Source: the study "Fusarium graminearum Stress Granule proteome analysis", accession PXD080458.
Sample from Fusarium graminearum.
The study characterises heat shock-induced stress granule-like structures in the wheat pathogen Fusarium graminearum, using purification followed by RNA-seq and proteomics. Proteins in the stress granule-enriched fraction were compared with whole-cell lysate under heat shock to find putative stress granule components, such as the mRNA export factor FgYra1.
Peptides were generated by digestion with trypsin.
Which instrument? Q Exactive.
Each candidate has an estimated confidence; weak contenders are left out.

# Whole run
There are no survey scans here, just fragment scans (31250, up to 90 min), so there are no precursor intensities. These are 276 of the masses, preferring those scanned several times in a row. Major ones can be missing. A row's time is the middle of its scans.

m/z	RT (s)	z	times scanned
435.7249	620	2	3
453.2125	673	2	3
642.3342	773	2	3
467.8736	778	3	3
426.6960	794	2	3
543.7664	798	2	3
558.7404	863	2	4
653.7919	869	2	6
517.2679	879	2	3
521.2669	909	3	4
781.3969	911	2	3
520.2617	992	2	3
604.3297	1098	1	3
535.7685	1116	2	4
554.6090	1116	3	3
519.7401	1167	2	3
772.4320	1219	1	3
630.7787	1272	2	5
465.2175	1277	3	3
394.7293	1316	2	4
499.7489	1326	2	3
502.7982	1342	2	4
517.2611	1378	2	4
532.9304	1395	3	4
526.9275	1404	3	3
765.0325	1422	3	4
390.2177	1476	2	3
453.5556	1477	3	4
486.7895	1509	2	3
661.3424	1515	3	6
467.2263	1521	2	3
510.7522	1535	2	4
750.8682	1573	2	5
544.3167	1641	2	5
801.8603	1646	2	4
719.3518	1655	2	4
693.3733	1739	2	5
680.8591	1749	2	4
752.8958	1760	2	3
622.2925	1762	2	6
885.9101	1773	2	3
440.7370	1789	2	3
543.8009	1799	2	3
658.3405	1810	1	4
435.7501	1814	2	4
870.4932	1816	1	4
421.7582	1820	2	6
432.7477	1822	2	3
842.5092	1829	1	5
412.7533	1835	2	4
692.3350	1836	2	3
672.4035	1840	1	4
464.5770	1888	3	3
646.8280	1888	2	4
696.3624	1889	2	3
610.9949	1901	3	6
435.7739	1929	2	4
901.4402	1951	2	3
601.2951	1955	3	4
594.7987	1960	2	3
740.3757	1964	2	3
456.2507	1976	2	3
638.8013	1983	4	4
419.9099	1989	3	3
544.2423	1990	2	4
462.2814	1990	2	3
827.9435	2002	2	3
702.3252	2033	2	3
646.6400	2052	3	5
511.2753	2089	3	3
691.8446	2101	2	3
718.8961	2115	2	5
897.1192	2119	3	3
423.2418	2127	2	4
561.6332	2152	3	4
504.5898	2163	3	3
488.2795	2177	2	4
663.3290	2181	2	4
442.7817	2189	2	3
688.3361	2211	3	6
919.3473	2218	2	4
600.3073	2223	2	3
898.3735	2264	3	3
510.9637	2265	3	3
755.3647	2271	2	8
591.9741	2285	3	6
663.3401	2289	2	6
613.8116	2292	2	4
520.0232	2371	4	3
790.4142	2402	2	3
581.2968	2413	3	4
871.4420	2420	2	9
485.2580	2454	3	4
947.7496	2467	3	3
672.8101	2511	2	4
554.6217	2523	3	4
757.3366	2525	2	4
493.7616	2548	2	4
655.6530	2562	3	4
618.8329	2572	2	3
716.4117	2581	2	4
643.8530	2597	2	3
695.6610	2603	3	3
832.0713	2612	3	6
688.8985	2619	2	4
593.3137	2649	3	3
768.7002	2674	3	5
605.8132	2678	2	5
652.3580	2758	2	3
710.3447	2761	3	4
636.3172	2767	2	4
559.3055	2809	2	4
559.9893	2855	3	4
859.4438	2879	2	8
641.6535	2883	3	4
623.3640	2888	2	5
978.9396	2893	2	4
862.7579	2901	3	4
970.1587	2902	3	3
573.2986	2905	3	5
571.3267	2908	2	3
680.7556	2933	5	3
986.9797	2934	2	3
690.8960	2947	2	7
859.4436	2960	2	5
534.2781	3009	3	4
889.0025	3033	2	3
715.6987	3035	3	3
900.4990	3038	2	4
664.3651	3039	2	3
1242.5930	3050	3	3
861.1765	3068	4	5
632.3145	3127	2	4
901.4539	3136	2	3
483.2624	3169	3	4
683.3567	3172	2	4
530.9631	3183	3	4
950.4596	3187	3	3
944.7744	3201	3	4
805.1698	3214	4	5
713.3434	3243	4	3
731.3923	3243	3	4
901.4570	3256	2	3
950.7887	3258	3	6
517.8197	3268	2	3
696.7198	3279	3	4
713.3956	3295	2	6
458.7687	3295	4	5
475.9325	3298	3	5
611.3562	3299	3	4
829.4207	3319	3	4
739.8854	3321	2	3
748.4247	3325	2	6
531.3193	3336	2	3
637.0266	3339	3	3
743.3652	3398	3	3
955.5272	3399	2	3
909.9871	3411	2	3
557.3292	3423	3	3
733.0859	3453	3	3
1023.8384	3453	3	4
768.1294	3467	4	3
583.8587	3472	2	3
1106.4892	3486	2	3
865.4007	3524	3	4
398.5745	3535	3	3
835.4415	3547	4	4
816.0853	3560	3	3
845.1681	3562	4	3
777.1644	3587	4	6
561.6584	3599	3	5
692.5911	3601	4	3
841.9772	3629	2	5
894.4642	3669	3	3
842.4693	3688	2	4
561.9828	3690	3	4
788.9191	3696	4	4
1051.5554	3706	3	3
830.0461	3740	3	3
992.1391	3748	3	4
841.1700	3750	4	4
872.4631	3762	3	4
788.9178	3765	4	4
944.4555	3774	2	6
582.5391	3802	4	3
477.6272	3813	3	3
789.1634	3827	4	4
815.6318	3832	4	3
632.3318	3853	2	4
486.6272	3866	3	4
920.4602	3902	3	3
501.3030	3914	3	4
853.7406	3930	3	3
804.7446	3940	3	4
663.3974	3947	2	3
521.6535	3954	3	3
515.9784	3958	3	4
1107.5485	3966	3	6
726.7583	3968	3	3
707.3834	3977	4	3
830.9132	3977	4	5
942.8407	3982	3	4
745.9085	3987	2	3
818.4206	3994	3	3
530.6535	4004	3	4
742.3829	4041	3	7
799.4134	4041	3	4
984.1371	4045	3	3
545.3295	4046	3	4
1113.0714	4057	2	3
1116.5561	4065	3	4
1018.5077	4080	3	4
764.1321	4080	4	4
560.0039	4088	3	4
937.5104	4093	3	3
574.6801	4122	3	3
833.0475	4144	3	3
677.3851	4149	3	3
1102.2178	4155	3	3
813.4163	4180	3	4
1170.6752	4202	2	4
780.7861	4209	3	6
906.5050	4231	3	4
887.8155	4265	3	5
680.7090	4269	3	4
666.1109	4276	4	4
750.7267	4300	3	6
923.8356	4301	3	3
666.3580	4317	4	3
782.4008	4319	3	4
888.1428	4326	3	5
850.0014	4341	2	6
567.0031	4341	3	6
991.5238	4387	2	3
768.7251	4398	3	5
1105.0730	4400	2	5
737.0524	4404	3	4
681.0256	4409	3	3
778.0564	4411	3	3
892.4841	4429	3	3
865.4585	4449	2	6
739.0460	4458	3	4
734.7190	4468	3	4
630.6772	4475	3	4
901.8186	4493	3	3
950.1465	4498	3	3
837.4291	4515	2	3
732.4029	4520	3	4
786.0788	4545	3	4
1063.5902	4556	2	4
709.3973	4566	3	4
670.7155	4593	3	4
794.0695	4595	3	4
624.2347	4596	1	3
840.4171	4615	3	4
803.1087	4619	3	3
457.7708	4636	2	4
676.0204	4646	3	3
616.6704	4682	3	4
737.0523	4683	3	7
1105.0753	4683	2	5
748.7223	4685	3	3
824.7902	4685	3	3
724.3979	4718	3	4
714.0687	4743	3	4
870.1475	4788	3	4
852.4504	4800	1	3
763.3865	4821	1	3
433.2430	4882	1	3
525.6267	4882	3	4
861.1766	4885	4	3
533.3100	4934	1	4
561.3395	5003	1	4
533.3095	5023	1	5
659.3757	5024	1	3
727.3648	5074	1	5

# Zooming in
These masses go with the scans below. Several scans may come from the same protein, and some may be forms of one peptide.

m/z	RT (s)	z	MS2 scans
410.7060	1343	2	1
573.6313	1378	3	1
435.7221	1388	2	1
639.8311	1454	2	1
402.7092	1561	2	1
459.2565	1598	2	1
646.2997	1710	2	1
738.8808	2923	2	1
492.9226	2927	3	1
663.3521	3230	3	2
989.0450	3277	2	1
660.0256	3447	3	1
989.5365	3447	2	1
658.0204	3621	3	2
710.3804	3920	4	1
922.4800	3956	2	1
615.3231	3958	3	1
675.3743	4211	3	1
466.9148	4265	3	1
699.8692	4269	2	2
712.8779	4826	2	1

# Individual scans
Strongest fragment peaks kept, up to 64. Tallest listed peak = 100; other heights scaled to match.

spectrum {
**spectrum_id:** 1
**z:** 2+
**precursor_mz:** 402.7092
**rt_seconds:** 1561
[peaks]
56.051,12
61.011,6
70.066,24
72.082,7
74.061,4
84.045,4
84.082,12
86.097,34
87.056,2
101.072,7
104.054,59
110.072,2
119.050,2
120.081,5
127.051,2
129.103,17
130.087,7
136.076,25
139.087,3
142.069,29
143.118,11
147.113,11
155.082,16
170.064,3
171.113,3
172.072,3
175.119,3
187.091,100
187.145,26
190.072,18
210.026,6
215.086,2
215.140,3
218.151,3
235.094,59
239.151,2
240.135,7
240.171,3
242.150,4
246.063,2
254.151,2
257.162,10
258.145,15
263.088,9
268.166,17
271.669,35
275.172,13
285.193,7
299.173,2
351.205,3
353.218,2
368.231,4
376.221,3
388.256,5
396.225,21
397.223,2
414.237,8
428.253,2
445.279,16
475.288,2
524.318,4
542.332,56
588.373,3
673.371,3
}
First choice: MMPGLQK (secure, 99%)
From: Elongation factor 3 (FUG_LOCUS416569, A0A2H3GMK4, Gibberella zeae)
Labelled peaks:
  147.113 y1
  275.172 y2
  388.256 y3
  445.279 y4
  542.332 y5
  271.669 y5^2+
  673.371 y6
  263.088 b2
  129.103 y1-H2O
  130.087 y1-NH3
  257.162 y2-H2O
  258.145 y2-NH3
  428.253 y4-NH3
  235.094 a2
  143.118 internal GL-CO
  155.082 internal PG
  171.113 internal GL
  242.150 internal LQ
  268.166 internal PGL
  299.173 internal GLQ
  396.225 internal PGLQ
  70.066 imm P
  84.045 imm Q-NH3
  84.082 imm K-NH3
  86.097 imm L/I
  101.072 imm Q
  104.054 imm M

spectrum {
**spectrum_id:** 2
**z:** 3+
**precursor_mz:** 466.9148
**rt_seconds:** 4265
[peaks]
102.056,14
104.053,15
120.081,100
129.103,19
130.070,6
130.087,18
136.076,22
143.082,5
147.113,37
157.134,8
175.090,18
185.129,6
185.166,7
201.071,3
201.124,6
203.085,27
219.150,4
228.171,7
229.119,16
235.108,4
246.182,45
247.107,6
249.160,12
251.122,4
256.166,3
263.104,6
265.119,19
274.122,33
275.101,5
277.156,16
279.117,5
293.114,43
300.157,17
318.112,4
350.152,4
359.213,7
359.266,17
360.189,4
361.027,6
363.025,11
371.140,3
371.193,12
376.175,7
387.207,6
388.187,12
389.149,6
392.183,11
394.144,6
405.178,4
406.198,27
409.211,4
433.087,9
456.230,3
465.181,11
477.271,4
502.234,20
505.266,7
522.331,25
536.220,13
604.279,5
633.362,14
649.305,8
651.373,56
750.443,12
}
First choice: MAALDFVEYLVK (secure, 99%)
From: Elongation factor 3 (FUG_LOCUS416569, A0A2H3GMK4, Gibberella zeae)
Labelled peaks:
  147.113 y1
  246.182 y2
  359.266 y3
  522.331 y4
  651.373 y5
  750.443 y6
  203.085 b2
  274.122 b3
  387.207 b4
  502.234 b5
  649.305 b6
  129.103 y1-H2O
  130.087 y1-NH3
  228.171 y2-H2O
  633.362 y5-H2O
  175.090 a2
  359.213 a4
  143.082 internal AA
  157.134 internal AL-CO
  185.129 internal AL
  201.124 internal LD-CO
  229.119 internal LD
  235.108 internal DF-CO
  249.160 internal YL-CO
  256.166 internal AAL
  263.104 internal DF
  265.119 internal EY-CO
  275.101 internal EY-H2O
  277.156 internal YL
  293.114 internal EY
  300.157 internal ALD
  371.193 internal AALD
  388.187 internal EYL-H2O
  392.183 internal VEY
  406.198 internal EYL
  505.266 internal VEYL
  102.056 imm E
  104.053 imm M
  120.081 imm F
  136.076 imm Y

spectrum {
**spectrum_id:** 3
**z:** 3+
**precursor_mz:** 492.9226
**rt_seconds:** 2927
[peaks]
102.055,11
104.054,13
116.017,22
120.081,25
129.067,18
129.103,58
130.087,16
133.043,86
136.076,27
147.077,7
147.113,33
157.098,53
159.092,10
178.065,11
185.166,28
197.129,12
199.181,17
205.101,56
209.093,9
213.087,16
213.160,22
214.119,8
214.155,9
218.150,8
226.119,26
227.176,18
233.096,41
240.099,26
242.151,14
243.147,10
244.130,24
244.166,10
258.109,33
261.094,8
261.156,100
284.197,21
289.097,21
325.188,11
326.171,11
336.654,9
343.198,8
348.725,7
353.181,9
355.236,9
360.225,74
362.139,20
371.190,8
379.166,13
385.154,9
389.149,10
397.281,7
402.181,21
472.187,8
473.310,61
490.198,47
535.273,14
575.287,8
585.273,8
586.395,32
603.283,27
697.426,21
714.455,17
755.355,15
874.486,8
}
First choice: TMEQLC[+57.0215]QLIVNK (secure, 99%)
From: Elongation factor 3 (FUG_LOCUS416569, A0A2H3GMK4, Gibberella zeae)
Labelled peaks:
  147.113 y1
  261.156 y2
  360.225 y3
  473.310 y4
  586.395 y5
  714.455 y6
  874.486 y7
  233.096 b2
  362.139 b3
  490.198 b4
  603.283 b5
  129.103 y1-H2O
  130.087 y1-NH3
  243.147 y2-H2O
  244.130 y2-NH3
  343.198 y3-NH3
  697.426 y6-NH3
  472.187 b4-H2O
  585.273 b5-H2O
  205.101 a2
  575.287 a5
  185.166 internal IV-CO
  199.181 internal LI-CO
  213.160 internal IV
  214.119 internal VN
  214.155 internal QL-CO
  227.176 internal LI
  240.099 internal EQ-H2O
  242.151 internal QL
  258.109 internal EQ
  289.097 internal C[+57.0215]Q
  355.236 internal QLI
  389.149 internal MEQ
  402.181 internal QLC[+57.0215]
  102.055 imm E
  104.054 imm M
  133.043 imm C(cam)

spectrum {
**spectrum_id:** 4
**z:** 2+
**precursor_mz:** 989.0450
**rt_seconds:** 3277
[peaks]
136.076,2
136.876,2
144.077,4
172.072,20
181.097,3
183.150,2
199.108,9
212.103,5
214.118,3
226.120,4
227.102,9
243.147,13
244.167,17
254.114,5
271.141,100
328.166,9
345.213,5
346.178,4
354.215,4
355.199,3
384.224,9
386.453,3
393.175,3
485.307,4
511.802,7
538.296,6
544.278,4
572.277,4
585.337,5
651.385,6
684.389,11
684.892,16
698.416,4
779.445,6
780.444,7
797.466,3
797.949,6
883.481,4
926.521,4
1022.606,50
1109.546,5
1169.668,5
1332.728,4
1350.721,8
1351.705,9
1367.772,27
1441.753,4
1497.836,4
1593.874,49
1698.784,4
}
First choice: NGVIPEPTFPGAVNVIQPK (secure, 99%)
From: Elongation factor 3 (FUG_LOCUS416569, A0A2H3GMK4, Gibberella zeae)
Labelled peaks:
  244.167 y2
  485.307 y4
  698.416 y6
  1022.606 y10
  511.802 y10^2+
  1169.668 y11
  585.337 y11^2+
  1367.772 y13
  684.389 y13^2+
  1593.874 y15
  172.072 b2
  271.141 b3
  384.224 b4
  1109.546 b11
  354.215 y3-H2O
  355.199 y3-NH3
  1350.721 y13-NH3
  254.114 b3-NH3
  144.077 a2
  243.147 a3
  181.097 internal PT-H2O
  199.108 internal PT
  214.118 internal VN
  226.120 internal QP
  227.102 internal PE
  328.166 internal PTF-H2O
  346.178 internal PTF
  538.296 internal PGAVNV
  684.892 y13^2+ M+1

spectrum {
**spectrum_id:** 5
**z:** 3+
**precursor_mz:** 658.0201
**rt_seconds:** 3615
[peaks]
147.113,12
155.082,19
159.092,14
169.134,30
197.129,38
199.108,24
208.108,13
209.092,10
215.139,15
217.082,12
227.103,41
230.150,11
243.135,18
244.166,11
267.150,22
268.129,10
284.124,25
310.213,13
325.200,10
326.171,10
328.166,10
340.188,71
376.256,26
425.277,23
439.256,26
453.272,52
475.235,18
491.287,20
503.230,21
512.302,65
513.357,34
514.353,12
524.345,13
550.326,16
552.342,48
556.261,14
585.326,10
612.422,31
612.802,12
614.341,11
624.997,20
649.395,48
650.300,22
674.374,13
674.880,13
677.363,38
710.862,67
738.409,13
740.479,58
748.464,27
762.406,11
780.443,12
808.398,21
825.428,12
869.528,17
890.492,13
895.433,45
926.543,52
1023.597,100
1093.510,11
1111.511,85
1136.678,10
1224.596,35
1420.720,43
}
First choice: VPELIPVISESMWDTKK (secure, 99%)
From: Elongation factor 3 (FUG_LOCUS416569, A0A2H3GMK4, Gibberella zeae)
Labelled peaks:
  147.113 y1
  376.256 y3
  491.287 y4
  677.363 y5
  808.398 y6
  895.433 y7
  1111.511 y9
  556.261 y9^2+
  1224.596 y10
  612.802 y10^2+
  1420.720 y12
  710.862 y12^2+
  624.997 y16^3+
  197.129 b2
  326.171 b3
  439.256 b4
  552.342 b5
  649.395 b6
  748.464 b7
  1093.510 y9-H2O
  169.134 a2
  524.345 a5
  199.108 internal PE-CO
  209.092 internal PE-H2O
  215.139 internal EL-CO
  217.082 internal SE
  227.103 internal PE
  230.150 internal TK
  243.135 internal EL
  310.213 internal IPV
  340.188 internal PEL
  453.272 internal PELI
  550.326 internal PELIP
  159.092 imm W

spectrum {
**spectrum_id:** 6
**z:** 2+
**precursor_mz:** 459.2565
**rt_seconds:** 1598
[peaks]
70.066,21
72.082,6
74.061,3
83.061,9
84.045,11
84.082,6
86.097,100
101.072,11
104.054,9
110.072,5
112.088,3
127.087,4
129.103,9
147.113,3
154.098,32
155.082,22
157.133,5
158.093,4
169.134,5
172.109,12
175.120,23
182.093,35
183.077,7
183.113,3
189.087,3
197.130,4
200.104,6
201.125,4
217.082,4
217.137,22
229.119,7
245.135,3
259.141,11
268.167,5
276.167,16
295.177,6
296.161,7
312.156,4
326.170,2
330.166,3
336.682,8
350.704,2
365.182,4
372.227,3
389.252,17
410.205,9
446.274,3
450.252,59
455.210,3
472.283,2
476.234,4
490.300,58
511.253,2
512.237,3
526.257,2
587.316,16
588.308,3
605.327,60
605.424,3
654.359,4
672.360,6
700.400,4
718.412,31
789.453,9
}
First choice: QALDTLTR (secure, 99%)
From: Elongation factor 3 (FUG_LOCUS416569, A0A2H3GMK4, Gibberella zeae)
Labelled peaks:
  175.120 y1
  276.167 y2
  389.252 y3
  490.300 y4
  605.327 y5
  718.412 y6
  789.453 y7
  200.104 b2
  158.093 y1-NH3
  259.141 y2-NH3
  372.227 y3-NH3
  587.316 y5-H2O
  700.400 y6-H2O
  350.704 y6-H2O^2+
  182.093 b2-H2O
  183.077 b2-NH3
  295.177 b3-H2O
  296.161 b3-NH3
  410.205 b4-H2O
  511.253 b5-H2O
  512.237 b5-NH3
  101.072 a1
  172.109 a2
  450.252 precursor-H2O^2+
  189.087 internal DT-CO
  201.125 internal LD-CO
  217.082 internal DT
  229.119 internal LD
  312.156 internal LDT-H2O
  330.166 internal LDT
  74.061 imm T
  84.045 imm Q-NH3
  86.097 imm L/I
  112.088 imm R-NH3

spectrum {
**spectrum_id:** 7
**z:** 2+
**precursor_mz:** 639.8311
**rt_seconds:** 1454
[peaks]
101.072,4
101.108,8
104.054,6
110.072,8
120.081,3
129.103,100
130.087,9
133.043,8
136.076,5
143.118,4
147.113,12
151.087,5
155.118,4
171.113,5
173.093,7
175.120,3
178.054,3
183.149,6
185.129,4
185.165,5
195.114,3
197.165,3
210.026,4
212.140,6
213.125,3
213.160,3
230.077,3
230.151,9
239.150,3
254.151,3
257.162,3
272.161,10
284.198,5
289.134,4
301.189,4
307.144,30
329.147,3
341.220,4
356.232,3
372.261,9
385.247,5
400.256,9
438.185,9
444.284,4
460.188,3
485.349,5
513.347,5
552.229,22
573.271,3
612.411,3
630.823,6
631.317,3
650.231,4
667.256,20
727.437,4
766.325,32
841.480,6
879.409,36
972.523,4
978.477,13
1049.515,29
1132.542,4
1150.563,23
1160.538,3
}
First choice: KTAVIVDNMC[+57.0215]K (secure, 99%)
From: Elongation factor 3 (FUG_LOCUS416569, A0A2H3GMK4, Gibberella zeae)
Labelled peaks:
  147.113 y1
  307.144 y2
  438.185 y3
  552.229 y4
  667.256 y5
  766.325 y6
  879.409 y7
  978.477 y8
  1049.515 y9
  1150.563 y10
  230.151 b2
  301.189 b3
  400.256 b4
  612.411 b6
  727.437 b7
  841.480 b8
  972.523 b9
  1132.542 b10
  129.103 y1-H2O
  130.087 y1-NH3
  289.134 y2-H2O
  650.231 y5-NH3
  212.140 b2-H2O
  213.125 b2-NH3
  101.108 a1
  372.261 a4
  630.823 precursor-H2O^2+
  631.317 precursor-NH3^2+
  143.118 internal AV-CO
  171.113 internal AV
  173.093 internal TA
  185.165 internal VI-CO
  213.160 internal VI
  230.077 internal DN
  254.151 internal TAV-H2O
  272.161 internal TAV
  284.198 internal AVI
  329.147 internal VDN
  385.247 internal TAVI
  460.188 internal VDNM
  104.054 imm M
  133.043 imm C(cam)

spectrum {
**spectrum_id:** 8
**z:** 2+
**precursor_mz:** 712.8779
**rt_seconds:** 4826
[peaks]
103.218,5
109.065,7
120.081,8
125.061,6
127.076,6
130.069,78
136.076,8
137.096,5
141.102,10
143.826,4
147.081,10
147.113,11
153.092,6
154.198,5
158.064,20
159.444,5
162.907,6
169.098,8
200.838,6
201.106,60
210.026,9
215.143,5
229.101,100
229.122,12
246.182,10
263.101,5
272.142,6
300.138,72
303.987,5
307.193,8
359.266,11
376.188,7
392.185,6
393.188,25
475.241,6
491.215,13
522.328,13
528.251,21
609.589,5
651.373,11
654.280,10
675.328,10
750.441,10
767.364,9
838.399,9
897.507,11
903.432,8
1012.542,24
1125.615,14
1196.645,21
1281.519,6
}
Against scan 2, the neutral mass is about 26.02 Da heavier. Recurring here: that scan's y1, y2, y3, y4, y5 and y6. Shifted by that mass: that scan's b2 to 229.101, b3 to 300.138, b5 to 528.251.
First choice: [+26.0157]-MAALDFVEYLVK (probable, 90%)
From: Elongation factor 3 (FUG_LOCUS416569, A0A2H3GMK4, Gibberella zeae)
Labelled peaks:
  147.113 y1
  246.182 y2
  359.266 y3
  522.328 y4
  651.373 y5
  750.441 y6
  897.507 y7
  1012.542 y8
  1125.615 y9
  158.064 b1
  229.101 b2
  300.138 b3
  528.251 b5
  903.432 b8
  130.069 a1
  201.106 a2
  272.142 a3
  263.101 internal DF
  376.188 internal LDF
  392.185 internal VEY
  491.215 internal DFVE
  120.081 imm F
  136.076 imm Y

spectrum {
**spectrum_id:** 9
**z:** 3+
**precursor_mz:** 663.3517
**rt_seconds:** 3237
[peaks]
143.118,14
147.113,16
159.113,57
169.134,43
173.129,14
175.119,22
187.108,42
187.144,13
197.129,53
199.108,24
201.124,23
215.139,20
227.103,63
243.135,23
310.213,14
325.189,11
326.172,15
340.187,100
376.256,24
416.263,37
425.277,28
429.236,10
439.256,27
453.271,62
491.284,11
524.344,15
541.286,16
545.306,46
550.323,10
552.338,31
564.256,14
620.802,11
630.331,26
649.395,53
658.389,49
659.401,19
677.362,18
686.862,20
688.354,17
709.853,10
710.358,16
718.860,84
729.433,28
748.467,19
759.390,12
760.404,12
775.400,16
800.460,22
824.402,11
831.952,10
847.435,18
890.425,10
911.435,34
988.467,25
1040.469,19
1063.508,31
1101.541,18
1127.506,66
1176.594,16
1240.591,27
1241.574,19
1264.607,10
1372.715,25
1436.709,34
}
Against scan 5, this peptide measures about 15.99 Da heavier. Recurring here: scan 5's b4, b5, b6, b7, y1, y3, y4 and y5. Moved by the same mass, divided by the ion's charge: that scan's y6 to 824.402, y7 to 911.435, y9 to 1127.506, y9^2+ to 564.256, y10 to 1240.591.
First choice: VPELIPVISESM[+15.9949]WDTKK (secure, 99%)
From: Elongation factor 3 (FUG_LOCUS416569, A0A2H3GMK4, Gibberella zeae)
Labelled peaks:
  147.113 y1
  376.256 y3
  491.284 y4
  677.362 y5
  824.402 y6
  911.435 y7
  1040.469 y8
  1127.506 y9
  564.256 y9^2+
  1240.591 y10
  620.802 y10^2+
  1436.709 y12
  718.860 y12^2+
  775.400 y13^2+
  831.952 y14^2+
  630.331 y16^3+
  197.129 b2
  326.172 b3
  439.256 b4
  552.338 b5
  649.395 b6
  748.467 b7
  760.404 y6-CH4SO
  847.435 y7-CH4SO
  1063.508 y9-CH4SO
  1176.594 y10-CH4SO
  1372.715 y12-CH4SO
  686.862 y12-CH4SO^2+
  709.853 y12-H2O^2+
  169.134 a2
  524.344 a5
  310.213 internal IPV
  340.187 internal PEL
  429.236 internal VISE
  453.271 internal PELI
  550.323 internal PELIP
  710.358 y12-H2O^2+ M+1
Apparently also in the isolation window: GLTALGDVYINDAFGTAHR (3+), giving y1 175.119, y5 541.286, y6 688.354, y7 759.390, y9 988.467, y10 1101.541, y11 1264.607

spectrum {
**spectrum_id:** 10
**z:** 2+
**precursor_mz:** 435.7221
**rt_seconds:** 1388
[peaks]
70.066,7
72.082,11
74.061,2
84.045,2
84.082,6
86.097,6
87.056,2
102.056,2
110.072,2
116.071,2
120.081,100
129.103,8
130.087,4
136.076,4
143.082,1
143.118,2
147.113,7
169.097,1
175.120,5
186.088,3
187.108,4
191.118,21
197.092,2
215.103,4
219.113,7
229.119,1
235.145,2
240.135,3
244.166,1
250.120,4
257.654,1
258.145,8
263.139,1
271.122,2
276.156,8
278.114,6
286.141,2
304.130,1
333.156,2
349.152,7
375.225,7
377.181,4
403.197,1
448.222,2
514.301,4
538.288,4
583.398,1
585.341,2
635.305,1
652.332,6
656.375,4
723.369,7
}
First choice: FANYVEK (secure, 99%)
From: Elongation factor 3 (FUG_LOCUS416569, A0A2H3GMK4, Gibberella zeae)
Labelled peaks:
  147.113 y1
  276.156 y2
  375.225 y3
  538.288 y4
  652.332 y5
  723.369 y6
  219.113 b2
  333.156 b3
  129.103 y1-H2O
  130.087 y1-NH3
  258.145 y2-H2O
  635.305 y5-NH3
  191.118 a2
  186.088 internal AN
  229.119 internal VE
  235.145 internal YV-CO
  250.120 internal NY-CO
  263.139 internal YV
  278.114 internal NY
  349.152 internal ANY
  377.181 internal NYV
  448.222 internal ANYV
  72.082 imm V
  84.045 imm E-H2O
  84.082 imm K-NH3
  87.056 imm N
  102.056 imm E
  120.081 imm F
  136.076 imm Y

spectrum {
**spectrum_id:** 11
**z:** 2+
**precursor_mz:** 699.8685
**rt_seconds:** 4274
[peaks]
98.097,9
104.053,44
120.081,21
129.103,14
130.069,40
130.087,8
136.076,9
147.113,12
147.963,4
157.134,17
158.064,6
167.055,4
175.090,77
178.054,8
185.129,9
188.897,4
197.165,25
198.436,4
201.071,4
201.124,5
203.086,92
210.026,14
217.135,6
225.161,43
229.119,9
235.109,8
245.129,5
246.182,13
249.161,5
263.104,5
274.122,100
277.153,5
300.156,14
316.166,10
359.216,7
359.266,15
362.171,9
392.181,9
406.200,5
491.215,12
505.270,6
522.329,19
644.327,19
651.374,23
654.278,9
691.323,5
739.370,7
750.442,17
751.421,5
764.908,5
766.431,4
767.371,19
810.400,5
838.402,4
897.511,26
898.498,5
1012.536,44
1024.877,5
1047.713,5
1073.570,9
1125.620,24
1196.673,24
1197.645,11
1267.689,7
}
The same neutral mass as scan 2, in a different charge state and at about the same time. Recurring here: scan 2's b2, b3, y1, y2, y3, y4, y5 and y6.
First choice: MAALDFVEYLVK (secure, 99%)
From: Elongation factor 3 (FUG_LOCUS416569, A0A2H3GMK4, Gibberella zeae)
Labelled peaks:
  147.113 y1
  246.182 y2
  359.266 y3
  522.329 y4
  651.374 y5
  750.442 y6
  897.511 y7
  1012.536 y8
  1125.620 y9
  1267.689 y11
  203.086 b2
  274.122 b3
  129.103 y1-H2O
  130.087 y1-NH3
  175.090 a2
  157.134 internal AL-CO
  185.129 internal AL
  201.124 internal LD-CO
  229.119 internal LD
  235.109 internal DF-CO
  249.161 internal YL-CO
  263.104 internal DF
  277.153 internal YL
  300.156 internal ALD
  362.171 internal DFV
  392.181 internal VEY
  406.200 internal EYL
  491.215 internal DFVE
  505.270 internal VEYL
  104.053 imm M
  120.081 imm F
  136.076 imm Y

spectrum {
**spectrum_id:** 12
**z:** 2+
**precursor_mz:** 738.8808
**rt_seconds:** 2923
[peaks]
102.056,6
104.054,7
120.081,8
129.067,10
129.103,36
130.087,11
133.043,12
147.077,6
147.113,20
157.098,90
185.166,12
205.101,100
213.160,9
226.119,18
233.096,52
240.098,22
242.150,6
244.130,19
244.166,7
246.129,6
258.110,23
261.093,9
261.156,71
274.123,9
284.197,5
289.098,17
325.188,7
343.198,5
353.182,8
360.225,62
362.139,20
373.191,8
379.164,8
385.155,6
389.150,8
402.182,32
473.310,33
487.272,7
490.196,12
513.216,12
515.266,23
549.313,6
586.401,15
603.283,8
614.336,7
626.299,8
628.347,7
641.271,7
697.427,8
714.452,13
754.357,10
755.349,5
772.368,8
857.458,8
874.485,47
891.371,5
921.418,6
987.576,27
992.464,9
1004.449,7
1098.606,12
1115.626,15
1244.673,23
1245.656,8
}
The same neutral mass as scan 3, in a different charge state and at about the same time. Shared peaks include that scan's b4, b5, y1, y2, y3, y4, y6 and y7.
First choice: TMEQLC[+57.0215]QLIVNK (secure, 99%)
From: Elongation factor 3 (FUG_LOCUS416569, A0A2H3GMK4, Gibberella zeae)
Labelled peaks:
  147.113 y1
  261.156 y2
  360.225 y3
  473.310 y4
  714.452 y6
  874.485 y7
  987.576 y8
  1115.626 y9
  1244.673 y10
  233.096 b2
  362.139 b3
  490.196 b4
  603.283 b5
  891.371 b7
  1004.449 b8
  129.103 y1-H2O
  130.087 y1-NH3
  244.130 y2-NH3
  343.198 y3-NH3
  697.427 y6-NH3
  857.458 y7-NH3
  1098.606 y9-NH3
  205.101 a2
  185.166 internal IV-CO
  213.160 internal IV
  240.098 internal EQ-H2O
  242.150 internal QL
  246.129 internal LC[+57.0215]-CO
  258.110 internal EQ
  261.093 internal ME
  274.123 internal LC[+57.0215]
  289.098 internal C[+57.0215]Q
  389.150 internal MEQ
  402.182 internal QLC[+57.0215]
  515.266 internal LC[+57.0215]QL
  102.056 imm E
  104.054 imm M
  133.043 imm C(cam)

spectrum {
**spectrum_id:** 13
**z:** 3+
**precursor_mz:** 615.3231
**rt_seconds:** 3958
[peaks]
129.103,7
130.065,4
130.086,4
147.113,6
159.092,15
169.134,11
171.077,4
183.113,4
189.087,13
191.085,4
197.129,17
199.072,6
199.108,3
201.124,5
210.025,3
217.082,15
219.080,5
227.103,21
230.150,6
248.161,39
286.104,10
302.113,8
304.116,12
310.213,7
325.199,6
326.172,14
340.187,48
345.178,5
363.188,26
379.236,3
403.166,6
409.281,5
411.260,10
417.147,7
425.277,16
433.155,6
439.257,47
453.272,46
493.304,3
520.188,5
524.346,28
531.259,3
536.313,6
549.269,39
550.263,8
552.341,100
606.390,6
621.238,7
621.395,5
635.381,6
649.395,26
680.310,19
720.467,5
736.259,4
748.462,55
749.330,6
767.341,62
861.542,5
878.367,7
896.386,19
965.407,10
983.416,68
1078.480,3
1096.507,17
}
Relative to scan 5, the neutral mass is about 128.09 Da lighter. Shared peaks include scan 5's b2, b3, b4, b5, b6, b7 and y1. Shifted by that mass: that scan's y3 to 248.161 (y2 here), y4 to 363.188 (y3 here), y5 to 549.269 (y4 here), y6 to 680.310 (y5 here), y7 to 767.341 (y6 here).
First choice: VPELIPVISESMWDTK (secure, 99%)
From: Elongation factor 3 (FUG_LOCUS416569, A0A2H3GMK4, Gibberella zeae)
Labelled peaks:
  147.113 y1
  248.161 y2
  363.188 y3
  549.269 y4
  680.310 y5
  767.341 y6
  896.386 y7
  983.416 y8
  1096.507 y9
  197.129 b2
  326.172 b3
  439.257 b4
  552.341 b5
  649.395 b6
  748.462 b7
  861.542 b8
  129.103 y1-H2O
  130.086 y1-NH3
  230.150 y2-H2O
  345.178 y3-H2O
  531.259 y4-H2O
  749.330 y6-H2O
  878.367 y7-H2O
  965.407 y8-H2O
  169.134 a2
  411.260 a4
  524.346 a5
  621.395 a6
  720.467 a7
  183.113 internal IS-H2O
  189.087 internal SE-CO
  191.085 internal SM-CO
  199.072 internal SE-H2O
  199.108 internal PE-CO
  201.124 internal IS
  217.082 internal SE
  219.080 internal SM
  227.103 internal PE
  286.104 internal SES-H2O
  302.113 internal WD
  304.116 internal SES
  310.213 internal IPV
  340.187 internal PEL
  433.155 internal MWD
  453.272 internal PELI
  520.188 internal SMWD
  159.092 imm W

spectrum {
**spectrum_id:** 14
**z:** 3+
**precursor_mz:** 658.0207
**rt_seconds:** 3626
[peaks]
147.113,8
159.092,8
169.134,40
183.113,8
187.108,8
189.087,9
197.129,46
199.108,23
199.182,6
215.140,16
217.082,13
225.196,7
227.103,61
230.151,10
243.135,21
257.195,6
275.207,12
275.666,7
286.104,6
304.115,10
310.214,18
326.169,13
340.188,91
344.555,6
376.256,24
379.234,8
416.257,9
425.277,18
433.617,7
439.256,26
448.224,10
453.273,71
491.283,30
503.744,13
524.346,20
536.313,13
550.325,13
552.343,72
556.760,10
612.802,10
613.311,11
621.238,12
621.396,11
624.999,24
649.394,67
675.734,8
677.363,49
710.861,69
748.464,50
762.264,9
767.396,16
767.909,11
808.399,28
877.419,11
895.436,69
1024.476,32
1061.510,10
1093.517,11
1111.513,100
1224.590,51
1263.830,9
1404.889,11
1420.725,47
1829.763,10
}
The same precursor as scan 5 and at about the same time. Shared peaks include that scan's y6, y7, y9, y10, y10^2+, y12, y12^2+ and y16^3+.
First choice: VPELIPVISESMWDTKK (secure, 98%)
From: Elongation factor 3 (FUG_LOCUS416569, A0A2H3GMK4, Gibberella zeae)
Labelled peaks:
  147.113 y1
  275.207 y2
  376.256 y3
  491.283 y4
  677.363 y5
  808.399 y6
  895.436 y7
  448.224 y7^2+
  1024.476 y8
  1111.513 y9
  1224.590 y10
  612.802 y10^2+
  1420.725 y12
  710.861 y12^2+
  767.396 y13^2+
  624.999 y16^3+
  197.129 b2
  326.169 b3
  439.256 b4
  552.343 b5
  649.394 b6
  748.464 b7
  257.195 y2-H2O
  877.419 y7-H2O
  503.744 y8-H2O^2+
  169.134 a2
  524.346 a5
  621.396 a6
  189.087 internal SE-CO
  199.108 internal PE-CO
  215.140 internal EL-CO
  217.082 internal SE
  227.103 internal PE
  230.151 internal TK
  243.135 internal EL
  286.104 internal SES-H2O
  304.115 internal SES
  310.214 internal IPV
  340.188 internal PEL
  453.273 internal PELI
  550.325 internal PELIP
  159.092 imm W

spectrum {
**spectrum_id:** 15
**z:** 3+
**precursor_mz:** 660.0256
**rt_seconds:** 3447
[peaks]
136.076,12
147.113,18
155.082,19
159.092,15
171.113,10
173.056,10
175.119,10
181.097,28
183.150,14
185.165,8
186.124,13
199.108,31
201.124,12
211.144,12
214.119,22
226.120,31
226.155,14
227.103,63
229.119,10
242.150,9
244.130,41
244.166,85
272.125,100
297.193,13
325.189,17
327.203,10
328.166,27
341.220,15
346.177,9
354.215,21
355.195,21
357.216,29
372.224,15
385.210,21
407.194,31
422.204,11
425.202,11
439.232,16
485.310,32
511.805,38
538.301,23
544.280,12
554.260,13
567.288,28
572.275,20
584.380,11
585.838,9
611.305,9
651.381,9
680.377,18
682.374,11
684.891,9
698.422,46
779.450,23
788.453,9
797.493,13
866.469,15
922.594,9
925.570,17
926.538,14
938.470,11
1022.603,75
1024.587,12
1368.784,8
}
Relative to scan 4, the neutral mass is about 0.98 Da heavier. Shared peaks include that scan's y2, y4, y6, y10 and y10^2+. Moved by the same mass: that scan's b2 to 173.056, b3 to 272.125, b4 to 385.210.
First choice: N[+0.9840]GVIPEPTFPGAVNVIQPK (secure, 98%)
From: Elongation factor 3 (FUG_LOCUS416569, A0A2H3GMK4, Gibberella zeae)
Labelled peaks:
  147.113 y1
  244.166 y2
  372.224 y3
  485.310 y4
  584.380 y5
  698.422 y6
  797.493 y7
  1022.603 y10
  511.805 y10^2+
  173.056 b2
  272.125 b3
  385.210 b4
  611.305 b6
  226.155 y2-H2O
  354.215 y3-H2O
  355.195 y3-NH3
  938.470 b9-H2O
  244.130 a3
  357.216 a4
  155.082 internal PG
  171.113 internal AV
  181.097 internal PT-H2O
  183.150 internal IP-CO
  186.124 internal VN-CO
  199.108 internal PT
  211.144 internal IP
  214.119 internal VN
  226.120 internal QP
  227.103 internal PE
  242.150 internal IQ
  325.189 internal PGAV
  327.203 internal NVI
  328.166 internal PTF-H2O
  341.220 internal VIQ
  346.177 internal PTF
  425.202 internal PEPT
  439.232 internal PGAVN
  538.301 internal PGAVNV
  572.275 internal PEPTF

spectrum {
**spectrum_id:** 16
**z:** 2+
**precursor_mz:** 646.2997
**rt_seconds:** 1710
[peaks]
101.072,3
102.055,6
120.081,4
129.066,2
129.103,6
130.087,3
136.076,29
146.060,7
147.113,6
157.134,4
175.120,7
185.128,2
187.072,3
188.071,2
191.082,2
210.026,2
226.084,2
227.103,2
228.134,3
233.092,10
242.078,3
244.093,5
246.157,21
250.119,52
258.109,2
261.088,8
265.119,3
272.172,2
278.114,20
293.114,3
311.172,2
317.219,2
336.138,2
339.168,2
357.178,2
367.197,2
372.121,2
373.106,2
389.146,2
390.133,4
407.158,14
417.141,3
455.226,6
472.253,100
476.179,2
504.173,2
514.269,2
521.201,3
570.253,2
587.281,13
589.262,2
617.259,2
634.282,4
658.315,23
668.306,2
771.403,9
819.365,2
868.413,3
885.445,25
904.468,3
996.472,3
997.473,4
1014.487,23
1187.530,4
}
First choice: NYENLADPEAR (secure, 99%)
From: Elongation factor 3 (FUG_LOCUS416569, A0A2H3GMK4, Gibberella zeae)
Labelled peaks:
  175.120 y1
  246.157 y2
  472.253 y4
  587.281 y5
  658.315 y6
  771.403 y7
  885.445 y8
  1014.487 y9
  278.114 b2
  407.158 b3
  521.201 b4
  634.282 b5
  455.226 y4-NH3
  570.253 y5-NH3
  868.413 y8-NH3
  996.472 y9-H2O
  261.088 b2-NH3
  389.146 b3-H2O
  390.133 b3-NH3
  504.173 b4-NH3
  617.259 b5-NH3
  250.119 a2
  157.134 internal LA-CO
  185.128 internal LA
  187.072 internal AD
  226.084 internal EN-H2O
  227.103 internal PE
  228.134 internal NL
  244.093 internal EN
  265.119 internal YE-CO
  293.114 internal YE
  339.168 internal ENL-H2O
  357.178 internal ENL
  102.055 imm E
  136.076 imm Y
  997.473 y9-H2O M+1

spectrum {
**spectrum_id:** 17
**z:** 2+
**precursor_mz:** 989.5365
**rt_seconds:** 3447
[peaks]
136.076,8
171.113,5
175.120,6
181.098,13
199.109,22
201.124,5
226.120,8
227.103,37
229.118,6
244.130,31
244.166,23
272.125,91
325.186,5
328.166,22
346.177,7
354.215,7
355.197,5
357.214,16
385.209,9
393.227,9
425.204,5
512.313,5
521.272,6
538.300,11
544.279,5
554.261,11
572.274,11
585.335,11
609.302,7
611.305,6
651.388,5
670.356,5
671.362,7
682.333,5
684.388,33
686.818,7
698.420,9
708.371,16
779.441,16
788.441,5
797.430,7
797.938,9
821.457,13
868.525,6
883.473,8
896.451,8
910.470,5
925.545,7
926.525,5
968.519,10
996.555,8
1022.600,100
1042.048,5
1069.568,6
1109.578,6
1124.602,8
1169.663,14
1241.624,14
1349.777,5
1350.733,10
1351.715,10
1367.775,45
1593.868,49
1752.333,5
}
Same neutral mass as scan 15, in a different charge state and at about the same time. The peaks in common include that scan's b3, b4, b6, y2, y6 and y10.
First choice: N[+0.9840]GVIPEPTFPGAVNVIQPK (probable, 95%)
From: Elongation factor 3 (FUG_LOCUS416569, A0A2H3GMK4, Gibberella zeae)
Labelled peaks:
  244.166 y2
  698.420 y6
  868.525 y8
  925.545 y9
  1022.600 y10
  1169.663 y11
  585.335 y11^2+
  1367.775 y13
  684.388 y13^2+
  1593.868 y15
  797.430 y15^2+
  272.125 b3
  385.209 b4
  611.305 b6
  354.215 y3-H2O
  355.197 y3-NH3
  1349.777 y13-H2O
  1350.733 y13-NH3
  788.441 y15-H2O^2+
  244.130 a3
  357.214 a4
  171.113 internal AV
  181.098 internal PT-H2O
  199.109 internal PT
  226.120 internal QP
  227.103 internal PE
  325.186 internal PGAV
  328.166 internal PTF-H2O
  346.177 internal PTF
  425.204 internal PEPT
  538.300 internal PGAVNV
  572.274 internal PEPTF
  797.938 y15^2+ M+1

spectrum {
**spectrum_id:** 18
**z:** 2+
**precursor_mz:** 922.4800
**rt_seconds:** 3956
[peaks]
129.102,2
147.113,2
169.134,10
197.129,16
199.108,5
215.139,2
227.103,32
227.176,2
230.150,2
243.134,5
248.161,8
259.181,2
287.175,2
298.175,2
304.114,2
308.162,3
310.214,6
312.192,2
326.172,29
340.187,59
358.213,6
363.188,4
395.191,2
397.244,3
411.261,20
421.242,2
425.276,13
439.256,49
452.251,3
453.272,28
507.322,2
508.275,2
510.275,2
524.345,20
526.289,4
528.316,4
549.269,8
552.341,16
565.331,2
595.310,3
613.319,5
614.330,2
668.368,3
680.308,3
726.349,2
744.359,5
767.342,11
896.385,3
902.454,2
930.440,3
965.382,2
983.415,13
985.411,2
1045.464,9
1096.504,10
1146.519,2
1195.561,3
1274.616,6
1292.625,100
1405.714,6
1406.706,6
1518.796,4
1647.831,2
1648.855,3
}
Same neutral mass as scan 13, at another charge and at about the same time. Recurring here: scan 13's y2, y3, y4, y5, y6, y7, y8 and y9.
First choice: VPELIPVISESMWDTK (secure, 99%)
From: Elongation factor 3 (FUG_LOCUS416569, A0A2H3GMK4, Gibberella zeae)
Labelled peaks:
  147.113 y1
  248.161 y2
  363.188 y3
  549.269 y4
  680.308 y5
  767.342 y6
  896.385 y7
  983.415 y8
  1096.504 y9
  1195.561 y10
  1292.625 y11
  1405.714 y12
  1518.796 y13
  1647.831 y14
  197.129 b2
  326.172 b3
  439.256 b4
  552.341 b5
  129.102 y1-H2O
  230.150 y2-H2O
  1274.616 y11-H2O
  308.162 b3-H2O
  421.242 b4-H2O
  169.134 a2
  298.175 a3
  411.261 a4
  524.345 a5
  199.108 internal PE-CO
  215.139 internal EL-CO
  227.103 internal PE
  227.176 internal LI
  243.134 internal EL
  304.114 internal SES
  310.214 internal IPV
  340.187 internal PEL
  397.244 internal PVIS
  453.272 internal PELI
  526.289 internal PVISE
  613.319 internal PVISES
  1406.706 y12 M+1

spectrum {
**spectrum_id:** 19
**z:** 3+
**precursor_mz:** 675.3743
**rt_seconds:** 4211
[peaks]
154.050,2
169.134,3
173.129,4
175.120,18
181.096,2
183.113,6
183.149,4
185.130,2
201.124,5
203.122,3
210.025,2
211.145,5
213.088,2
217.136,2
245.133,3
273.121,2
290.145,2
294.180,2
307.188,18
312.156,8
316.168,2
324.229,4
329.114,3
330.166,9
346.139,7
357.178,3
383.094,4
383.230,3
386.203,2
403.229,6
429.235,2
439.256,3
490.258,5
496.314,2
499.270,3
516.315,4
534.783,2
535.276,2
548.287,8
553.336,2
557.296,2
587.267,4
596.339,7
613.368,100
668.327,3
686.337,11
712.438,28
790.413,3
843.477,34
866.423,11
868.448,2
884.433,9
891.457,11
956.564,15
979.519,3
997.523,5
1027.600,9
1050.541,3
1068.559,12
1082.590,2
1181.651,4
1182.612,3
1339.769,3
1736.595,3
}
First choice: VTEVQEPTLALMVPLLDR (secure, 99%)
From: Elongation factor 3 (FUG_LOCUS416569, A0A2H3GMK4, Gibberella zeae)
Labelled peaks:
  175.120 y1
  290.145 y2
  403.229 y3
  516.315 y4
  613.368 y5
  307.188 y5^2+
  712.438 y6
  843.477 y7
  956.564 y8
  1027.600 y9
  201.124 b2
  330.166 b3
  429.235 b4
  557.296 b5
  686.337 b6
  884.433 b8
  997.523 b9
  1068.559 b10
  1181.651 b11
  273.121 y2-NH3
  386.203 y3-NH3
  596.339 y5-NH3
  183.113 b2-H2O
  312.156 b3-H2O
  668.327 b6-H2O
  866.423 b8-H2O
  979.519 b9-H2O
  1050.541 b10-H2O
  173.129 a2
  183.149 internal PL-CO
  185.130 internal LA
  211.145 internal PL
  217.136 internal LM-CO
  245.133 internal LM
  316.168 internal ALM
  324.229 internal PLL
  357.178 internal EVQ
  383.230 internal PTLA
  439.256 internal PLLD
  496.314 internal PTLAL

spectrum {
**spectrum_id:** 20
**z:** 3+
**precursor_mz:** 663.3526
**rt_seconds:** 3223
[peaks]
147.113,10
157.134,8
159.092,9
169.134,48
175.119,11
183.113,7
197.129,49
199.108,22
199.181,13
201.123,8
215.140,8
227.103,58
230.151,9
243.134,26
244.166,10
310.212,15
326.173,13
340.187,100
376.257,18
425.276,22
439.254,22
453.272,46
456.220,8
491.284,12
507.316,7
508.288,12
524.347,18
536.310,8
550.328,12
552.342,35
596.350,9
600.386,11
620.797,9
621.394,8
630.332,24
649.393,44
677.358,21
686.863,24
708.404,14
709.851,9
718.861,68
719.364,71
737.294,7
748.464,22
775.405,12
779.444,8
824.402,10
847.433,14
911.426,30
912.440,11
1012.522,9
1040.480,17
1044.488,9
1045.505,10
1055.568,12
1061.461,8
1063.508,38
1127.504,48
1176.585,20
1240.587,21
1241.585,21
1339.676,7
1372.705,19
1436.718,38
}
The same precursor as scan 9 and at about the same time. The peaks in common include that scan's y8, y9, y10, y10^2+, y12, y12^2+, y13^2+ and y16^3+.
First choice: VPELIPVISESM[+15.9949]WDTKK (secure, 99%)
From: Elongation factor 3 (FUG_LOCUS416569, A0A2H3GMK4, Gibberella zeae)
Labelled peaks:
  147.113 y1
  376.257 y3
  491.284 y4
  677.358 y5
  824.402 y6
  911.426 y7
  456.220 y7^2+
  1040.480 y8
  1127.504 y9
  1240.587 y10
  620.797 y10^2+
  1339.676 y11
  1436.718 y12
  718.861 y12^2+
  775.405 y13^2+
  630.332 y16^3+
  197.129 b2
  326.173 b3
  439.254 b4
  552.342 b5
  649.393 b6
  748.464 b7
  847.433 y7-CH4SO
  1063.508 y9-CH4SO
  686.863 y12-CH4SO^2+
  709.851 y12-H2O^2+
  169.134 a2
  524.347 a5
  183.113 internal IS-H2O
  199.108 internal PE-CO
  201.123 internal IS
  215.140 internal EL-CO
  227.103 internal PE
  230.151 internal TK
  243.134 internal EL
  310.212 internal IPV
  340.187 internal PEL
  453.272 internal PELI
  550.328 internal PELIP
  159.092 imm W
  719.364 y12^2+ M+1
  1241.585 y10 M+1

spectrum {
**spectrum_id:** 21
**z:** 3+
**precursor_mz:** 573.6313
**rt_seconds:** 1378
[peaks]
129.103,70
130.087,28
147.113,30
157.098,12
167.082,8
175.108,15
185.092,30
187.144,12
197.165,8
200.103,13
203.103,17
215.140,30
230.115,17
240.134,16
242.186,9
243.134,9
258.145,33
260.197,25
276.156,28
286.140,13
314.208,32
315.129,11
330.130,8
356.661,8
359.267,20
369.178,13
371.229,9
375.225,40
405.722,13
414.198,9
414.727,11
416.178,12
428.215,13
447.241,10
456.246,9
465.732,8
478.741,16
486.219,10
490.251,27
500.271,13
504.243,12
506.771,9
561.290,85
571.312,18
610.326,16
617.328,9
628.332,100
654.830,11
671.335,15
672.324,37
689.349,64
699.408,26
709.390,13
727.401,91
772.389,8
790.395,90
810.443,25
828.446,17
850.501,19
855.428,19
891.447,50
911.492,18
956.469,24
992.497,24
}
First choice: KLEEAGVTTTQADVEK (secure, 99%)
From: Elongation factor 3 (FUG_LOCUS416569, A0A2H3GMK4, Gibberella zeae)
Labelled peaks:
  147.113 y1
  276.156 y2
  375.225 y3
  490.251 y4
  561.290 y5
  689.349 y6
  790.395 y7
  891.447 y8
  992.497 y9
  242.186 b2
  371.229 b3
  500.271 b4
  571.312 b5
  628.332 b6
  727.401 b7
  828.446 b8
  414.727 b8^2+
  129.103 y1-H2O
  130.087 y1-NH3
  258.145 y2-H2O
  671.335 y6-H2O
  672.324 y6-NH3
  772.389 y7-H2O
  610.326 b6-H2O
  709.390 b7-H2O
  810.443 b8-H2O
  405.722 b8-H2O^2+
  911.492 b9-H2O
  456.246 b9-H2O^2+
  506.771 b10-H2O^2+
  699.408 a7
  157.098 internal GV
  175.108 internal TT-CO
  185.092 internal TT-H2O
  200.103 internal QA
  203.103 internal TT
  215.140 internal LE-CO
  230.115 internal TQ
  243.134 internal LE
  286.140 internal ADV
  315.129 internal QAD
  330.130 internal EEA
  414.198 internal QADV
  416.178 internal TQAD

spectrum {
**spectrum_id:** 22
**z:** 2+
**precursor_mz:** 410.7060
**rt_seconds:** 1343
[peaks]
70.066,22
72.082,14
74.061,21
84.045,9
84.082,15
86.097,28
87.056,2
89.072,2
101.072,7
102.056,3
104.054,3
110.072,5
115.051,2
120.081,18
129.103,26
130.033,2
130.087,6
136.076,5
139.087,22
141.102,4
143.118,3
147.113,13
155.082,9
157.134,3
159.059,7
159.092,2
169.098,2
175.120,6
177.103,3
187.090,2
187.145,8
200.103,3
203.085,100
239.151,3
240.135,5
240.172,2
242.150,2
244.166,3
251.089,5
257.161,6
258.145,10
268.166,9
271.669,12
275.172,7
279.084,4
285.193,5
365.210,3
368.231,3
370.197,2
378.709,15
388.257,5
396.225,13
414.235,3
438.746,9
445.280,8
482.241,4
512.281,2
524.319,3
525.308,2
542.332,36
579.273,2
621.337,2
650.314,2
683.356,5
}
Relative to scan 1, this peptide measures about 15.99 Da heavier. Shared peaks include scan 1's y1, y2, y3, y4, y5 and y5^2+. Shifted by that mass: that scan's b2 to 279.084.
First choice: M[+15.9949]MPGLQK (uncertain, 60%); else MM[+15.9949]PGLQK (outside chance, 35%)
From: Elongation factor 3 (FUG_LOCUS416569, A0A2H3GMK4, Gibberella zeae)
Labelled peaks for the leading candidate:
  147.113 y1
  275.172 y2
  388.257 y3
  445.280 y4
  542.332 y5
  271.669 y5^2+
  279.084 b2
  129.103 y1-H2O
  130.087 y1-NH3
  257.161 y2-H2O
  258.145 y2-NH3
  525.308 y5-NH3
  251.089 a2
  378.709 precursor-CH4SO^2+
  268.166 internal PGL
  396.225 internal PGLQ
  70.066 imm P
  84.045 imm Q-NH3
  84.082 imm K-NH3
  86.097 imm L/I
  101.072 imm Q
  104.054 imm M

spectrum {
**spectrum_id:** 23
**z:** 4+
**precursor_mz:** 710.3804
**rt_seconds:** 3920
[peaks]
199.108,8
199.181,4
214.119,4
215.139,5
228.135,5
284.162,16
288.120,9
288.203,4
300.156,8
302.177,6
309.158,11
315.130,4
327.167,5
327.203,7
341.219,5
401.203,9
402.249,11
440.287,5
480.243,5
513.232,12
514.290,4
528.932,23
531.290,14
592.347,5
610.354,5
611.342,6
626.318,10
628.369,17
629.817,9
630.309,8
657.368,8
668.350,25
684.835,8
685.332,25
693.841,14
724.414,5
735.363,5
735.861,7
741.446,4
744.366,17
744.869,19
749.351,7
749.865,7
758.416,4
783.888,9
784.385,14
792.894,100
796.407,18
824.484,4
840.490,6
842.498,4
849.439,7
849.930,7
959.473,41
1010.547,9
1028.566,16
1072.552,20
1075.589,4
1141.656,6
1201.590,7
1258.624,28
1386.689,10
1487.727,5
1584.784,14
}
First choice: STLINVLTGELIPTQGEIYQHENIR (secure, 99%)
From: Elongation factor 3 (FUG_LOCUS416569, A0A2H3GMK4, Gibberella zeae)
Labelled peaks:
  288.203 y2
  402.249 y3
  531.290 y4
  668.350 y5
  796.407 y6
  959.473 y7
  480.243 y7^2+
  1072.552 y8
  1201.590 y9
  401.203 y9^3+
  1258.624 y10
  629.817 y10^2+
  1386.689 y11
  693.841 y11^2+
  1487.727 y12
  744.366 y12^2+
  1584.784 y13
  792.894 y13^2+
  528.932 y13^3+
  849.439 y14^2+
  628.369 b6
  741.446 b7
  842.498 b8
  1028.566 b10
  1141.656 b11
  684.835 y11-H2O^2+
  685.332 y11-NH3^2+
  735.363 y12-H2O^2+
  735.861 y12-NH3^2+
  783.888 y13-H2O^2+
  784.385 y13-NH3^2+
  284.162 b3-H2O
  610.354 b6-H2O
  611.342 b6-NH3
  724.414 b7-NH3
  824.484 b8-H2O
  1010.547 b10-H2O
  199.108 internal PT
  214.119 internal NV
  215.139 internal TL
  228.135 internal IN
  288.120 internal TGE
  300.156 internal GEL
  309.158 internal PTQ-H2O
  315.130 internal QGE
  327.167 internal PTQ
  327.203 internal INV
  341.219 internal LIN
  440.287 internal LINV
  513.232 internal PTQGE
  626.318 internal PTQGEI
  744.869 y12^2+ M+1

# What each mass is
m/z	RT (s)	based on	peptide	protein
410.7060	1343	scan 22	M[+15.9949]MPGLQK (site uncertain)	Elongation factor 3 (A0A2H3GMK4)
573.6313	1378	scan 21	KLEEAGVTTTQADVEK	Elongation factor 3 (A0A2H3GMK4)
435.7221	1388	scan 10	FANYVEK	Elongation factor 3 (A0A2H3GMK4)
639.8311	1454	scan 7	KTAVIVDNMC[+57.0215]K	Elongation factor 3 (A0A2H3GMK4)
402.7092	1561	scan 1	MMPGLQK	Elongation factor 3 (A0A2H3GMK4)
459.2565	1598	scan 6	QALDTLTR	Elongation factor 3 (A0A2H3GMK4)
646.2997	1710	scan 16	NYENLADPEAR	Elongation factor 3 (A0A2H3GMK4)
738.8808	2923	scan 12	TMEQLC[+57.0215]QLIVNK	Elongation factor 3 (A0A2H3GMK4)
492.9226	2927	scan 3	TMEQLC[+57.0215]QLIVNK	Elongation factor 3 (A0A2H3GMK4)
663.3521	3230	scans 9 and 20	VPELIPVISESM[+15.9949]WDTKK	Elongation factor 3 (A0A2H3GMK4)
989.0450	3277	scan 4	NGVIPEPTFPGAVNVIQPK	Elongation factor 3 (A0A2H3GMK4)
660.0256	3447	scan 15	N[+0.9840]GVIPEPTFPGAVNVIQPK	Elongation factor 3 (A0A2H3GMK4)
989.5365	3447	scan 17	N[+0.9840]GVIPEPTFPGAVNVIQPK	Elongation factor 3 (A0A2H3GMK4)
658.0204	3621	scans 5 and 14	VPELIPVISESMWDTKK	Elongation factor 3 (A0A2H3GMK4)
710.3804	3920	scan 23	STLINVLTGELIPTQGEIYQHENIR	Elongation factor 3 (A0A2H3GMK4)
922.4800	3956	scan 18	VPELIPVISESMWDTK	Elongation factor 3 (A0A2H3GMK4)
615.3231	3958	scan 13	VPELIPVISESMWDTK	Elongation factor 3 (A0A2H3GMK4)
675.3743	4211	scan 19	VTEVQEPTLALMVPLLDR	Elongation factor 3 (A0A2H3GMK4)
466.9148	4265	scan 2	MAALDFVEYLVK	Elongation factor 3 (A0A2H3GMK4)
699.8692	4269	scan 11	MAALDFVEYLVK	Elongation factor 3 (A0A2H3GMK4)
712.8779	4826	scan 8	[+26.0157]-MAALDFVEYLVK	Elongation factor 3 (A0A2H3GMK4)

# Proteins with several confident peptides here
- Scans 1, 2, 3, 4, 5, 6, 7, 8, 9, 10, 11, 12, 13, 14, 15, 16, 17, 18, 19, 20, 21, 22 and 23: 13 peptides of Elongation factor 3 (FUG_LOCUS416569, A0A2H3GMK4, Gibberella zeae). These scans cover residues 152-163, 173-189, 198-209, 241-258, 270-280, 295-312, 317-324, 330-348, 357-363, 521-536 and 719-743 of its 1055 residues.